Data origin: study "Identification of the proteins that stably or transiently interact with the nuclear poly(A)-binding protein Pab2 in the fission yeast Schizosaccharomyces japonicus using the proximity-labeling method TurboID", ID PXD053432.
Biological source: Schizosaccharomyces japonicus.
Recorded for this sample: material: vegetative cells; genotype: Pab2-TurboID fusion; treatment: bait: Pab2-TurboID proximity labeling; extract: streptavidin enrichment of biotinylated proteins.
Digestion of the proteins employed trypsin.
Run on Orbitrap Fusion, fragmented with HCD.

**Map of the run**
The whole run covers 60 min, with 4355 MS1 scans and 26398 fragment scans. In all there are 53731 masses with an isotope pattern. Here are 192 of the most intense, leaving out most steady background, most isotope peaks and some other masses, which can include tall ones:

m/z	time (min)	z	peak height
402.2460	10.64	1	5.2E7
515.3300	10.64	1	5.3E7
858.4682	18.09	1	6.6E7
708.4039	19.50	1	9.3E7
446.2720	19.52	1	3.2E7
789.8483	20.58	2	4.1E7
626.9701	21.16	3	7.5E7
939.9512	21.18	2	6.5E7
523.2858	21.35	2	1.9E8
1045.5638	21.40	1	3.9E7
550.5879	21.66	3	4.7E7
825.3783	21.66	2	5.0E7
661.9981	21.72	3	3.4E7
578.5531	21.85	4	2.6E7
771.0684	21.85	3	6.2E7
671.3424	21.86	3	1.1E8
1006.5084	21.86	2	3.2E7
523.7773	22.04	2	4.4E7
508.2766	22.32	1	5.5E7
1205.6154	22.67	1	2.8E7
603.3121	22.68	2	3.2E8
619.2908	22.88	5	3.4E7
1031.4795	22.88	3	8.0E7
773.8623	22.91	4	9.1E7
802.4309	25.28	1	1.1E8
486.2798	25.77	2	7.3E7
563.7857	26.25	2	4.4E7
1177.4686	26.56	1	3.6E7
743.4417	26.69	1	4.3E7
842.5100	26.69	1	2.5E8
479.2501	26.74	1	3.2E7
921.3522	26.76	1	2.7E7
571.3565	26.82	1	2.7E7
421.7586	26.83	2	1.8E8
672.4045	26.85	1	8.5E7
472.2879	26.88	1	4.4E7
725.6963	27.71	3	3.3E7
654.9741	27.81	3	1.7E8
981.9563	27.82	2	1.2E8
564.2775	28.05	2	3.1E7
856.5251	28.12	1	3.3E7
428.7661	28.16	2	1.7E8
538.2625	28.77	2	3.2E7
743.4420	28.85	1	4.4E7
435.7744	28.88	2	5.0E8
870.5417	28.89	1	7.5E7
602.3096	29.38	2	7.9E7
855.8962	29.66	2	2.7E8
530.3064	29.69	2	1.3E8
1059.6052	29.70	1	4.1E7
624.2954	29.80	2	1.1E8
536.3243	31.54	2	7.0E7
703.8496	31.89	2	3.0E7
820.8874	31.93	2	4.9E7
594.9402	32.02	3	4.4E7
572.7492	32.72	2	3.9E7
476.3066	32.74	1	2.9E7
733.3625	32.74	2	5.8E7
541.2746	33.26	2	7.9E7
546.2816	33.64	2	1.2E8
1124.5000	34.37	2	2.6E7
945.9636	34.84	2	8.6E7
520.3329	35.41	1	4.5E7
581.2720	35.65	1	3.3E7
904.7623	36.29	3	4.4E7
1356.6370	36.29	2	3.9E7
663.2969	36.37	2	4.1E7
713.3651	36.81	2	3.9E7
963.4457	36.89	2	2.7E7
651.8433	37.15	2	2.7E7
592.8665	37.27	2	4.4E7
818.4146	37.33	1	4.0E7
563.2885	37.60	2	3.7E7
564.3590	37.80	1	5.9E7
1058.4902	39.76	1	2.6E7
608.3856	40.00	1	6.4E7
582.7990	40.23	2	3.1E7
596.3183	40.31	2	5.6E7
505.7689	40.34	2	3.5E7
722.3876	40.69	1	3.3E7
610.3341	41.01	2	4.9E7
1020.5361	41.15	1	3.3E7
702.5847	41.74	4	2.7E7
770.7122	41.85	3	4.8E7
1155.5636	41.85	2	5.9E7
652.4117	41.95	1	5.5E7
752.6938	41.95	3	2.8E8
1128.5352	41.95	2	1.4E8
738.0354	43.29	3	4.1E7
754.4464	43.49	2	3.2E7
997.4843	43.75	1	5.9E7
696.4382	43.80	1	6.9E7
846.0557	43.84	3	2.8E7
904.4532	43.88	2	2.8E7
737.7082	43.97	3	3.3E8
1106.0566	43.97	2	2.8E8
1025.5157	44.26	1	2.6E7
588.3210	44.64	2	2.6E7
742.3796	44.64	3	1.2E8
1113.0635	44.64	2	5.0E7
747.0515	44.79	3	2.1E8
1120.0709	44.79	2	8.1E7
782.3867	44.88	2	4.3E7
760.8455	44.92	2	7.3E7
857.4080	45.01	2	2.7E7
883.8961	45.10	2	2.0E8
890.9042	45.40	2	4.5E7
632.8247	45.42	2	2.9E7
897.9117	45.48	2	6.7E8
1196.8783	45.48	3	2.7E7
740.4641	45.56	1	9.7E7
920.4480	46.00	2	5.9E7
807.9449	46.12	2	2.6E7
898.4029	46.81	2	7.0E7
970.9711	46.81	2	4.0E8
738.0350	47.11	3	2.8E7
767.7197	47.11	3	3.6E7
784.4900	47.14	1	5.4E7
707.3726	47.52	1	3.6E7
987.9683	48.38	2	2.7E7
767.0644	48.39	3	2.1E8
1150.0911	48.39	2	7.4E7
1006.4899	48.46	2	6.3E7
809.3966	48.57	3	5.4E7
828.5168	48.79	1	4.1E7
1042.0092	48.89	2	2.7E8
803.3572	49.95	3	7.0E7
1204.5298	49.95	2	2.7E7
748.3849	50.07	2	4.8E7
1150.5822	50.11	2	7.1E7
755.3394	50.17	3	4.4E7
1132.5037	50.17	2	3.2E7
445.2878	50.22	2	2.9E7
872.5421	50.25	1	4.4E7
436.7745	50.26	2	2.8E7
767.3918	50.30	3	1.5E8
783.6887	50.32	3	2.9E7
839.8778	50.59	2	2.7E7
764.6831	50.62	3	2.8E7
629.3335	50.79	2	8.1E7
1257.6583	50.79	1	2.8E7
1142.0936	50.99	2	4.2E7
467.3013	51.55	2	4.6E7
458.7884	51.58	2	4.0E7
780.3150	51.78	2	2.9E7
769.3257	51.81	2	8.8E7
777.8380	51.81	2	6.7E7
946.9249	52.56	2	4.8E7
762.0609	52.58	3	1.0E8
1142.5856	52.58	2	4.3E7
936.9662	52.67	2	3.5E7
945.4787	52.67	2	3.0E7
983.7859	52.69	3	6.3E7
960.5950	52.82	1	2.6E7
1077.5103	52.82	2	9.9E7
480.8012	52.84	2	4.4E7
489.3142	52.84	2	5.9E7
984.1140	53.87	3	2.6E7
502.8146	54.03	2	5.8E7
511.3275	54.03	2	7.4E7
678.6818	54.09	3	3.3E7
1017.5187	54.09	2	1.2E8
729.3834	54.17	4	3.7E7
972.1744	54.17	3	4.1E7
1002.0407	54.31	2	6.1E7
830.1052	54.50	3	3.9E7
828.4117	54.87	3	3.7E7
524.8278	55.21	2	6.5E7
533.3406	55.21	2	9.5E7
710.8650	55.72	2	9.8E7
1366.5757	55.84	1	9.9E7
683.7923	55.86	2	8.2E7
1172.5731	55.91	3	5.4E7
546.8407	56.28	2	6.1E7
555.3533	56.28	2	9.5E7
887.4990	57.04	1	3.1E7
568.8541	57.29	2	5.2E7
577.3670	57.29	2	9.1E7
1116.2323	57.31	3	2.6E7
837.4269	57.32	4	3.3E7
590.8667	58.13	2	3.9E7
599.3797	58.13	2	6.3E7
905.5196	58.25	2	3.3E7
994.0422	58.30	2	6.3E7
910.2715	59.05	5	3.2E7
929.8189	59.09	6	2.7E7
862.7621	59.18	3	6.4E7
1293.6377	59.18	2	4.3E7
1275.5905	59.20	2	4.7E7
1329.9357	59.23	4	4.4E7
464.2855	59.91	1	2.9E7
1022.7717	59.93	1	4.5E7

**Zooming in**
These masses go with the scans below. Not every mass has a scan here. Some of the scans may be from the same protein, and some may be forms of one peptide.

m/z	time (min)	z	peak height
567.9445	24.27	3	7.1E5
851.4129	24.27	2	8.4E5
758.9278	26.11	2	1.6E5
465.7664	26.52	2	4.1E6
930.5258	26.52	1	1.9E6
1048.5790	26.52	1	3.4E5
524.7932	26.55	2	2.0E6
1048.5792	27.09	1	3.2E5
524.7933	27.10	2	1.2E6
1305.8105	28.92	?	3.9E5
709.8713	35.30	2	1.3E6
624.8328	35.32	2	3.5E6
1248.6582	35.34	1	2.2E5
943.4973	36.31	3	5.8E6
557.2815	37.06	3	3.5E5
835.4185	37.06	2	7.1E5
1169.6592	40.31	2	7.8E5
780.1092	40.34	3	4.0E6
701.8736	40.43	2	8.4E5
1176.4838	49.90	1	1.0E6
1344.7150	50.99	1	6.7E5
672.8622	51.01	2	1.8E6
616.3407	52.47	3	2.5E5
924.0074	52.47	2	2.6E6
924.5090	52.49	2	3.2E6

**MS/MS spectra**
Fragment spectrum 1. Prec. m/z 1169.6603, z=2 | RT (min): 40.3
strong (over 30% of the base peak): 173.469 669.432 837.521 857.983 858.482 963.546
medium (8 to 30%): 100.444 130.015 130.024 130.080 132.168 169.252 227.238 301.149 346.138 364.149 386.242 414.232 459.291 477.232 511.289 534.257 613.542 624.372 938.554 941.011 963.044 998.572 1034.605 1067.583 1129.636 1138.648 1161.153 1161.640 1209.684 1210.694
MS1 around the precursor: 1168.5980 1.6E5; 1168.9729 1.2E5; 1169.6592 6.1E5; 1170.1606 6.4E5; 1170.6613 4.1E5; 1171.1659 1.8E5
Interpretation: ISAAAPIPTAHVAAETPAPIIQAK (90%)
Peak labels: y17 2+ iso1 (858.482), y6 (669.432), y17 2+ (857.983), y8 (837.521), y19 2+ (963.044), b7 (624.372), y4 (459.291), int. SAAA (301.149), precursor-NH3 2+ (1161.153), b12 (1129.636), y12 iso1 (1210.694), y20 2+ (998.572), y11 (1138.648), b5 (414.232), y12 (1209.684), b6 (511.289), a5 (386.242)

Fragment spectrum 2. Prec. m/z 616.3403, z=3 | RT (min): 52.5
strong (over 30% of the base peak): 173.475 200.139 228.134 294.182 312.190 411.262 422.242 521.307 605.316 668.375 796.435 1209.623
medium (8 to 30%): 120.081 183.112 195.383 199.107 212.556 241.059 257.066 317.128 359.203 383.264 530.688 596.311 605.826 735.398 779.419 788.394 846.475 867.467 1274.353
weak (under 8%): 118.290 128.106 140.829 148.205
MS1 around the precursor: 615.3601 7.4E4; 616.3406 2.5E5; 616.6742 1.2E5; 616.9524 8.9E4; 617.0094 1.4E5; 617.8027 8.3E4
Interpretation: NIPTIVPGSTAQFVFQK (90%)
Peak labels: y11 (1209.623), a2 (200.139), int. PTIV (411.262), y6 (796.435), int. IPT (312.190), int. IPT-H2O (294.182), y4 (521.307), y3 (422.242), b2 (228.134), y5 (668.375), y11 2+ (605.316), y7 (867.467), int. PT (199.107), imm. F (120.081), y11-H2O 2+ (596.311)

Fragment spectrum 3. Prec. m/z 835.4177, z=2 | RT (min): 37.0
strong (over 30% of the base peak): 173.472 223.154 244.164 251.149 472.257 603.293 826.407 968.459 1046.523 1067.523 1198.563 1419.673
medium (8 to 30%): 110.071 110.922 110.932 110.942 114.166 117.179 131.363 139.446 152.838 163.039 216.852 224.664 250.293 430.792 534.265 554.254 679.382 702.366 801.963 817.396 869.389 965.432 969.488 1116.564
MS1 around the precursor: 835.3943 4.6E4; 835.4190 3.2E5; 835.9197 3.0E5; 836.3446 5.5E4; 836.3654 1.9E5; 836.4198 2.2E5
Interpretation: HLSSEESVVVMPMPK (99%)
Peak labels: b2 (251.149), y4 (472.257), y2 (244.164), precursor-H2O 2+ (826.407), y13 (1419.673), b9 (968.459), b10 (1067.523), a2 (223.154), b11 (1198.563), y5 (603.293), imm. H (110.071), b8 (869.389), b10 2+ (534.265), y10 (1116.564), y6 (702.366), b5 (554.254)

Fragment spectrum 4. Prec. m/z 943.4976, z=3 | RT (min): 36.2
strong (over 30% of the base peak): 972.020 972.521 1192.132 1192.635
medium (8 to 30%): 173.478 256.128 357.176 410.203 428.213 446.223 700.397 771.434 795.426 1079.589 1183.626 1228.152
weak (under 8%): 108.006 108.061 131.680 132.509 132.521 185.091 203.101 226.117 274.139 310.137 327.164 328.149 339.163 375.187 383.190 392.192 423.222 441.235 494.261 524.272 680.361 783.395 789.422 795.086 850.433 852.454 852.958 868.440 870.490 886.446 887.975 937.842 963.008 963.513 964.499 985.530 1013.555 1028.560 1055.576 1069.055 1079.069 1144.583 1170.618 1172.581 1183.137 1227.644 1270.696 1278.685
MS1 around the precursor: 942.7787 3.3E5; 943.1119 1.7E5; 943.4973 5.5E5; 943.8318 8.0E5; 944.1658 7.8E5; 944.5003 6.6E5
Interpretation: TTATAPETIPAAPVHTVDANVAPVQQTK (99%)
Peak labels: y23 2+ iso1 (1192.635), y19 2+ iso1 (972.521), y19 2+ (972.020), y23 2+ (1192.132), b5-H2O (428.213), y6 (700.397), b3-H2O (256.128), y7 (771.434), b4-H2O (357.176), y24 2+ iso1 (1228.152), y23-NH3 2+ (1183.626), b5 (446.223), y19-NH3 2+ (963.513), y10 (1055.576), b4 (375.187), y16 2+ iso1 (852.958), y20 2+ (1028.560), y16 2+ (852.454), b9-H2O (868.440), y24 2+ (1227.644), y19-H2O 2+ (963.008), y17 2+ (887.975), b2-H2O (185.091), int. PETI (441.235), b3 (274.139), int. PET (328.149), y11 (1170.618), y23-H2O 2+ (1183.137), int. PET-H2O (310.137), b9 (886.446), b2 (203.101)

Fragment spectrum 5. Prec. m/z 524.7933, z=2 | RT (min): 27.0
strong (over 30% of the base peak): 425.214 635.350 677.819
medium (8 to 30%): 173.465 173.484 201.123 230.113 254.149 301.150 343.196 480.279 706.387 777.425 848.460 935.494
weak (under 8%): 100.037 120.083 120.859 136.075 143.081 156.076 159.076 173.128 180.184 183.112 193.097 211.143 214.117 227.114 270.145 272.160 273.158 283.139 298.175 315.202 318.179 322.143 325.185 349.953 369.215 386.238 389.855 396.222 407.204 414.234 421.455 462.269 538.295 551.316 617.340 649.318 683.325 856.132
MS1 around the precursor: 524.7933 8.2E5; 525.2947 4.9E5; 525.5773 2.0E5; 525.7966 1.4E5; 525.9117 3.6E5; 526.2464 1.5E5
Interpretation: ISAAAPIPTAH (99%)
Peak labels: y4 (425.214), y6 (635.350), y7 (706.387), int. SAAA (301.150), y9 (848.460), y10 (935.494), b3-H2O (254.149), y8 (777.425), int. SAA (230.113), b2 (201.123), int. PIPTA (480.279), b4 (343.196), a2 (173.128), b3 (272.160), b2-H2O (183.112), y4-H2O (407.204), y1 (156.076), y6 2+ (318.179), b5 (414.234), a5 (386.238), y2 (227.114), a4 (315.202), b4-H2O (325.185), int. PTA (270.145), y5 (538.295), b5-H2O (396.222), y6-H2O (617.340), int. PI (211.143), int. SA (159.076), int. AAA (214.117), int. AA (143.081)

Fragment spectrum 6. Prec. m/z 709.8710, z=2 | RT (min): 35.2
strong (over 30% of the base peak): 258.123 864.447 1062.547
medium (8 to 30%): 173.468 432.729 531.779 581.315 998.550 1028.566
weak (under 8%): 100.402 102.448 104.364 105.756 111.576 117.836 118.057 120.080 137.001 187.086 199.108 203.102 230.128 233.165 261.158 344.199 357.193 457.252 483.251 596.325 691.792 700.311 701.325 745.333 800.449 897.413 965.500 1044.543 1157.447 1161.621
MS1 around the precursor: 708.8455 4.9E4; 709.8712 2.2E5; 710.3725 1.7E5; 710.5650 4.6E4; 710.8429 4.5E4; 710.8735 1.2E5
Interpretation: AWVPTPTATVM(ox)TK (90%)
Peak labels: y10 (1062.547), b2 (258.123), y8 (864.447), y10-CH4SO (998.550), y8 2+ (432.729), y10 2+ (531.779), y11 2+ (581.315), a2 (230.128), b3 (357.193), y11 (1161.621), y9 (965.500), y8-CH4SO (800.449), y10-H2O (1044.543), int. PT (199.108), y9 2+ (483.251)

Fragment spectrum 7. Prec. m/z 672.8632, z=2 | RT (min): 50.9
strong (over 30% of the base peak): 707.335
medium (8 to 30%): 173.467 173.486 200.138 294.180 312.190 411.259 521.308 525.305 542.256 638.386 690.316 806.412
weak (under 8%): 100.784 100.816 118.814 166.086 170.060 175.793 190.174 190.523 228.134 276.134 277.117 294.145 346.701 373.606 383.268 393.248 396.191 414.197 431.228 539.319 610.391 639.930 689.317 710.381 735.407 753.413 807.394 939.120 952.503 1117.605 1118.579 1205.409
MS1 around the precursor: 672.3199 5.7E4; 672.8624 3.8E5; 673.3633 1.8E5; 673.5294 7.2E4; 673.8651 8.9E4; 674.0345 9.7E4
Against scan 2, this peptide measures about 502.29 Da lighter. Recurring here: scan 2's b2. Shifted by that mass: scan 2's y5 to 166.086 (y1 here), y6 to 294.145 (y2 here), y11 to 707.335 (y7 here).
Interpretation: NIPTIVPGSTAQF (85%) or none of these (15%)
Peak labels: y7 (707.335), int. PTIV (411.259), a2 (200.138), int. PGSTAQ (542.256), y8 (806.412), int. IPT (312.190), int. IPT-H2O (294.180), b6 (638.386), y7-NH3 (690.316), b5-H2O (521.308), y2-H2O (276.134), b5 (539.319), b2 (228.134), y2-NH3 (277.117), y7-H2O (689.317), y1 (166.086), int. PGSTA (414.197), a6 (610.391), y2 (294.145)

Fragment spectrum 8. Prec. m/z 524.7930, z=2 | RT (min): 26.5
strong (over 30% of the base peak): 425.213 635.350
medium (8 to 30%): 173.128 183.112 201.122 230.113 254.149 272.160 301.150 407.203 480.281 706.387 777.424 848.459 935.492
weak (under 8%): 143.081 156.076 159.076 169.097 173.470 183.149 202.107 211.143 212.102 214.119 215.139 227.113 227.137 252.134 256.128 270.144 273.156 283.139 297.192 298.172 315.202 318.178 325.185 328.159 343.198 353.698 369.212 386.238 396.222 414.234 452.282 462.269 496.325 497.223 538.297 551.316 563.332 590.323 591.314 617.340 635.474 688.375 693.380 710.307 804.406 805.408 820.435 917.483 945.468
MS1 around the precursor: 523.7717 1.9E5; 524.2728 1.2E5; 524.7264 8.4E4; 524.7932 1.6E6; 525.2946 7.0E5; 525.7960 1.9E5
Same precursor as scan 5. Shared peaks include that scan's y4, y5, y6, y6 2+, y7, y8, y9 and y10.
Interpretation: ISAAAPIPTAH (99%)
Peak labels: y4 (425.213), y6 (635.350), int. SAAA (301.150), y7 (706.387), y10 (935.492), y9 (848.459), b3-H2O (254.149), y8 (777.424), int. SAA (230.113), int. PIPTA (480.281), b3 (272.160), b2 (201.122), b2-H2O (183.112), a2 (173.128), y4-H2O (407.203), b4 (343.198), y1 (156.076), a5 (386.238), y5 (538.297), y6 2+ (318.178), y2 (227.113), b5 (414.234), int. PTA (270.144), b4-H2O (325.185), a4 (315.202), y7 2+ (353.698), b5-H2O (396.222), int. PI-CO (183.149), int. PTA-H2O (252.134), y6-H2O (617.340), y7-H2O (688.375), int. PI (211.143), int. AA (143.081), int. AAA (214.119), y3 (328.159), int. SAA-H2O (212.102), y10-H2O (917.483), int. SA (159.076), int. AP (169.097)

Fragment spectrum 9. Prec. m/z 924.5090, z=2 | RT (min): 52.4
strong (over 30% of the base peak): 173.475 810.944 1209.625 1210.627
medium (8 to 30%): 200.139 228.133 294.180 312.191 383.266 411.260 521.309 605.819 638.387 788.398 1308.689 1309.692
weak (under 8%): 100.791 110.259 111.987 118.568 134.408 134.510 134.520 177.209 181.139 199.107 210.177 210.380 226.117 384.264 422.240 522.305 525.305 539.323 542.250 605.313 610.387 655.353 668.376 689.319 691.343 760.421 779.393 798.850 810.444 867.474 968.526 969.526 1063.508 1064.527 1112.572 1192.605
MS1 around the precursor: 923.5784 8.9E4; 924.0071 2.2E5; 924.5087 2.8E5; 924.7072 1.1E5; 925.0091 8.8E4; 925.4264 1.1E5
Interpretation: NIPTIVPGSTAQFVFQK selected as M+1 (98%)
Peak labels: y11 iso1 (1210.627), y11 (1209.625), y15 2+ iso1 (810.944), int. PTIV (411.260), int. IPT (312.191), b13-NH3 (1309.692), int. IPT-H2O (294.180), b6 (638.387), y12 (1308.689), a2 (200.139), y4 (521.309), y11 2+ iso1 (605.819), b2 (228.133), y11 2+ (605.313), y3 (422.240), y15 2+ (810.444), y10 (1112.572), b5 (539.323), y11-NH3 (1192.605), y7 (867.474), y8 iso1 (969.526), y5 (668.376), y8 (968.526)

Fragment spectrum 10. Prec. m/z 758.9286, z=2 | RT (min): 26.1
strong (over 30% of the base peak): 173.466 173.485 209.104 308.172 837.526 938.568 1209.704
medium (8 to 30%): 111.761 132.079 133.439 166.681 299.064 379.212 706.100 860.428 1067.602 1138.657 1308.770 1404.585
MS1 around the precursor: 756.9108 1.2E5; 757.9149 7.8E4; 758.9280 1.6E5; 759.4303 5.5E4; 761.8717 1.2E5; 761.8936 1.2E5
Compared with scan 1, the neutral mass is about 821.46 Da lighter. The peaks in common include that scan's y8, y11 and y12. Shifted by that mass: that scan's b12 to 308.172 (b3 here).
Interpretation: AHVAAETPAPIIQAK (90%)
Peak labels: y8 (837.526), b2 (209.104), y9 (938.568), y12 (1209.704), b3 (308.172), y13 (1308.770), y10 (1067.602), y11 (1138.657), b4 (379.212)

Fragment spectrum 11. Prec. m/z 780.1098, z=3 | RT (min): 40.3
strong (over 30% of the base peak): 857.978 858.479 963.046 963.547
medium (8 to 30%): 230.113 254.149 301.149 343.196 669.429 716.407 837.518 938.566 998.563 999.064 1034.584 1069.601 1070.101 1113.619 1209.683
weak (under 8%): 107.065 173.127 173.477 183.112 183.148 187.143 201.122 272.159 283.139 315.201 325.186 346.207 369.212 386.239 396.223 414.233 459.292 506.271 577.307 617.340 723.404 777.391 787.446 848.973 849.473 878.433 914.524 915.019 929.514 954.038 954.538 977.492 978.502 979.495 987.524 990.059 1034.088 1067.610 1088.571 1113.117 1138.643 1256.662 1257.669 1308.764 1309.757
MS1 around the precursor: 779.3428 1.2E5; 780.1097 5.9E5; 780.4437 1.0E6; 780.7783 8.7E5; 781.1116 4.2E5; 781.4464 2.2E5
The same neutral mass as scan 1, in a different charge state and at about the same time. The peaks in common include that scan's y4, y6, y8, y11, y12, y17 2+, y19 2+ and y20 2+.
Interpretation: ISAAAPIPTAHVAAETPAPIIQAK (99%)
Peak labels: y19 2+ iso1 (963.547), y17 2+ iso1 (858.479), y19 2+ (963.046), y17 2+ (857.978), y20 2+ iso1 (999.064), y8 (837.518), int. SAAA (301.149), y22 2+ iso1 (1070.101), y20 2+ (998.563), y12 (1209.683), y6 (669.429), y21 2+ iso1 (1034.584), y23 2+ iso1 (1113.619), b3-H2O (254.149), y9 (938.566), y22 2+ (1069.601), b4 (343.196), int. SAA (230.113), b5 (414.233), y11 (1138.643), y17-NH3 2+ (849.473), a5 (386.239), y4 (459.292), y21 2+ (1034.088), y23 2+ (1113.117), y10 (1067.610), int. PIPTAH (617.340), int. PTAHV (506.271), b3 (272.159), b2-H2O (183.112), y3 (346.207), y19-NH3 2+ (954.538), a4 (315.201), b4-H2O (325.186), y17-H2O 2+ (848.973), y18 2+ iso1 (915.019), b5-H2O (396.223), y13 iso1 (1309.757), y19-H2O 2+ (954.038), a2 (173.127), b2 (201.122), y14 2+ (723.404), y13 (1308.764), int. PTAHVA (577.307), y18 2+ (914.524), y20-NH3 2+ (990.059)

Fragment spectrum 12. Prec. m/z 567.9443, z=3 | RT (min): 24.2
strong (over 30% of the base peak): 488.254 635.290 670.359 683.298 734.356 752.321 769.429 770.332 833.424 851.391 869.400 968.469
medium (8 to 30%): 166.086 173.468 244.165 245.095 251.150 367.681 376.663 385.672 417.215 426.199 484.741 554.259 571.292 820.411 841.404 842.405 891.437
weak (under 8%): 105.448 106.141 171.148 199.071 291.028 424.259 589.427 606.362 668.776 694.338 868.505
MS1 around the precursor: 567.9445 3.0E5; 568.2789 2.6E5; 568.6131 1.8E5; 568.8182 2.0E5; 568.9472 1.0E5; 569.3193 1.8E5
Relative to scan 3, this peptide measures about 31.99 Da heavier. Shared peaks include scan 3's b2, b5, b8, b9 and y2. Moved by the same mass: scan 3's y5 to 635.290, y6 to 734.356.
Interpretation: HLSSEESVVVM(ox)PM(ox)PK (99%)
Peak labels: b7-H2O (752.321), y4 (488.254), y6 (734.356), b7 (770.332), b8 (869.400), y7 (833.424), b8-H2O (851.391), y6-CH4SO (670.359), y5 (635.290), y7-CH4SO (769.429), b6 (683.298), b9 (968.469), b5 (554.259), y5-CH4SO (571.292), b2 (251.150), b7-H2O 2+ (376.663), y6 2+ (367.681), int. M(ox)P (245.095), b9 2+ (484.741), b7 2+ (385.672), b8-H2O 2+ (426.199), y7 2+ (417.215), y2 (244.165), a8 (841.404), y4-CH4SO (424.259)

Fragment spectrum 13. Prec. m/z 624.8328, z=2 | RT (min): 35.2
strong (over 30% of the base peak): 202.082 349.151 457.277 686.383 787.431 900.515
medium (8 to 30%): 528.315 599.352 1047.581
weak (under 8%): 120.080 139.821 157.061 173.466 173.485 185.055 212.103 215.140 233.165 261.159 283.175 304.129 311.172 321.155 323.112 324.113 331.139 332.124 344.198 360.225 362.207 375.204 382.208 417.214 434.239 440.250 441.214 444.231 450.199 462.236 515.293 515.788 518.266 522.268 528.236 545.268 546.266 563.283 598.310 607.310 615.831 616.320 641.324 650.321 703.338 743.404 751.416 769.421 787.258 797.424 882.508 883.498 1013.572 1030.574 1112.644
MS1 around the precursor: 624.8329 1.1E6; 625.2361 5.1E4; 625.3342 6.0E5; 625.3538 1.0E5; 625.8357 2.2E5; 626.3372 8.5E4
Interpretation: SNFLTSAAPNVK (99%)
Peak labels: y8 (787.431), y7 (686.383), y4 (457.277), y9 (900.515), b3 (349.151), b2 (202.082), y6 (599.352), y5 (528.315), y10 (1047.581), b4 (462.236), y9-H2O (882.508), b5 (563.283), imm. F (120.080), precursor-NH3 2+ (616.320), int. PN (212.103), a3 (321.155), int. PNV (311.172), y4-NH3 (440.250), int. FL-CO (233.165), y10-H2O 2+ (515.293), int. FL (261.159), b3-NH3 (332.124), precursor-H2O 2+ (615.831), b5-H2O (545.268), b3-H2O (331.139), int. FLT (362.207), y8-H2O (769.421), a4 (434.239), y10-NH3 2+ (515.788), y3 (360.225), b7-H2O (703.338), int. LT (215.140), b2-NH3 (185.055), int. NFL (375.204), int. APNV (382.208), b6 (650.321), int. FLT-H2O (344.198)

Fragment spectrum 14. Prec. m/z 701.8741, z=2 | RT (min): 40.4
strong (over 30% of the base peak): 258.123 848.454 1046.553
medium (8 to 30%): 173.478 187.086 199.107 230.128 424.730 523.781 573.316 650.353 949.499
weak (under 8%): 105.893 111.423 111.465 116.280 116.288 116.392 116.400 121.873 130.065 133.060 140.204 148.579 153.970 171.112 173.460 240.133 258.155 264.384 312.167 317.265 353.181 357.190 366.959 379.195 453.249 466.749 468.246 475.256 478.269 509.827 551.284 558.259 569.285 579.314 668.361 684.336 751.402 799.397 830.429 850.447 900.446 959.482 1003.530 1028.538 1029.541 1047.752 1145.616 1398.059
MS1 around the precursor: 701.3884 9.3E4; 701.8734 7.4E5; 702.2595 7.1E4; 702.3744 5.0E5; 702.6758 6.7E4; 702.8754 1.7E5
Against scan 6, this peptide measures about 15.99 Da lighter. Shared peaks include that scan's b2 and b3. Moved by the same mass, divided by the ion's charge: scan 6's y8 to 848.454, y8 2+ to 424.730, y9 to 949.499, y9 2+ to 475.256, y10 to 1046.553.
Interpretation: AWVPTPTATVMTK (99%)
Peak labels: y10 (1046.553), b2 (258.123), y8 (848.454), y8 2+ (424.730), y10 2+ (523.781), a2 (230.128), y11 2+ (573.316), y6 (650.353), int. PT (199.107), y9 (949.499), b3 (357.190), y11 (1145.616), y10-H2O iso1 (1029.541), y10-H2O (1028.538), int. PT-CO (171.112), y7 (751.402), y5 (579.314), y9 2+ (475.256), int. PTPTA (468.246), y4 (478.269), y3 (379.195)

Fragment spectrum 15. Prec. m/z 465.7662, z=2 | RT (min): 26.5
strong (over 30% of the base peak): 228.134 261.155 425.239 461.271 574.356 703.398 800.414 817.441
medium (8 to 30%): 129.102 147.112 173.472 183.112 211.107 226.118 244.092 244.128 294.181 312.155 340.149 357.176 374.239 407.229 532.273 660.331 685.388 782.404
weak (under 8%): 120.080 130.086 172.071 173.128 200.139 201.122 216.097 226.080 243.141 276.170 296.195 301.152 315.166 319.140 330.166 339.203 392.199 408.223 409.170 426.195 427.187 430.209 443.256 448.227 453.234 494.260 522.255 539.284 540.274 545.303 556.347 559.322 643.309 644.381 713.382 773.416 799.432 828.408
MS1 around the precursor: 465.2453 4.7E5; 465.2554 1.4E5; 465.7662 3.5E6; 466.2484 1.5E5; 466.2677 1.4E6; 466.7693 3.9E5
Interpretation: LNELSLNK (99%)
Peak labels: y6 (703.398), y7 (817.441), y4 (461.271), y5 (574.356), y2 (261.155), b2 (228.134), y7-NH3 (800.414), b3 (357.176), y6-H2O (685.388), y3 (374.239), int. LS-H2O (183.112), b2-NH3 (211.107), b3-NH3 (340.149), y1-H2O (129.102), int. ELS-H2O (312.155), y1 (147.112), int. NE (244.092), y2-NH3 (244.128), a2 (200.139), b5-H2O (539.284), int. LS (201.122), int. ELS (330.166), y7-H2O (799.432), int. LS-CO (173.128), int. NE-H2O (226.080), y1-NH3 (130.086), y5-H2O (556.347), int. SLN (315.166), int. NE-CO (216.097), b4-NH3 (453.234)

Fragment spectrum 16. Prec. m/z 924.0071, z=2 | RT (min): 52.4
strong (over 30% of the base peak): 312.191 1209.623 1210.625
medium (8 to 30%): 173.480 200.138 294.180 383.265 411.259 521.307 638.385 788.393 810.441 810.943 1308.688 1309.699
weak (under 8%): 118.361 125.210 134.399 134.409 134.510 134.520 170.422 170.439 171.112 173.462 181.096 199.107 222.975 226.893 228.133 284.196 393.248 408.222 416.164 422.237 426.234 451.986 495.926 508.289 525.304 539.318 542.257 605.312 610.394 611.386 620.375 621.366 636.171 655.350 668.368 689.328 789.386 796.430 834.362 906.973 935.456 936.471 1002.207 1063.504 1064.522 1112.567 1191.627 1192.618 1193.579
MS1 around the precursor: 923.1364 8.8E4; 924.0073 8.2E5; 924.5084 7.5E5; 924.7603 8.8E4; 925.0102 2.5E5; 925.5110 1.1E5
Same neutral mass as scan 2, at another charge and at about the same time. Shared peaks include that scan's b2, y3, y4, y5, y6, y11 and y11 2+.
Interpretation: NIPTIVPGSTAQFVFQK (98%)
Peak labels: y11 iso1 (1210.625), y11 (1209.623), int. IPT (312.191), int. PTIV (411.259), int. IPT-H2O (294.180), a2 (200.138), b6 (638.385), y12 iso1 (1309.699), y12 (1308.688), y15 2+ (810.441), y4 (521.307), y11 2+ (605.312), b2 (228.133), y10 (1112.567), b4-H2O (408.222), b5 (539.318), y3 (422.237), y5 (668.368), b6-H2O (620.375), a6 (610.394), b6-NH3 (621.366), b4 (426.234), y6 (796.430), int. PGSTAQ (542.257)

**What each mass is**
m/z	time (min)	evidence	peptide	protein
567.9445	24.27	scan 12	HLSSEESVVVM(ox)PM(ox)PK	def1
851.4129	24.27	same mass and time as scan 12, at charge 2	HLSSEESVVVM(ox)PM(ox)PK	def1
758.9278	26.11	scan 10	AHVAAETPAPIIQAK	def1
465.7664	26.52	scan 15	LNELSLNK	def1
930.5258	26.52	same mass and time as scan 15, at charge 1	LNELSLNK	def1
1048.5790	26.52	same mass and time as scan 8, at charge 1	ISAAAPIPTAH	def1
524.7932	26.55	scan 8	ISAAAPIPTAH	def1
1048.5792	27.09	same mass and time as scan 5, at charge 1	ISAAAPIPTAH	def1
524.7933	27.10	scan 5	ISAAAPIPTAH	def1
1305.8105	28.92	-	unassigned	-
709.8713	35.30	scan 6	AWVPTPTATVM(ox)TK	def1
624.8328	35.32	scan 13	SNFLTSAAPNVK	def1
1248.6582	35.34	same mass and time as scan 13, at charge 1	SNFLTSAAPNVK	def1
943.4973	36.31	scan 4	TTATAPETIPAAPVHTVDANVAPVQQTK	def1
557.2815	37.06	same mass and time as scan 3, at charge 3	HLSSEESVVVMPMPK	def1
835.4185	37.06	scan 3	HLSSEESVVVMPMPK	def1
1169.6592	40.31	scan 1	ISAAAPIPTAHVAAETPAPIIQAK	def1
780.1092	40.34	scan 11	ISAAAPIPTAHVAAETPAPIIQAK	def1
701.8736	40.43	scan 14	AWVPTPTATVMTK	def1
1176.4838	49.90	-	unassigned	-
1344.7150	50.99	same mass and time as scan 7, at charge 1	NIPTIVPGSTAQF	def1
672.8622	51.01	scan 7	NIPTIVPGSTAQF	def1
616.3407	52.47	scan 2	NIPTIVPGSTAQFVFQK	def1
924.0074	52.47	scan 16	NIPTIVPGSTAQFVFQK	def1
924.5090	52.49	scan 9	NIPTIVPGSTAQFVFQK selected as M+1	def1

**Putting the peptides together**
- Scans 1, 2, 3, 4, 5, 6, 7, 8, 9, 10, 11, 12, 13, 14, 15 and 16: 10 peptides of RNA polymerase II degradation factor 1 (def1, B6K1K5). These scans cover residues 247-267 and 291-386 of its 885 residues.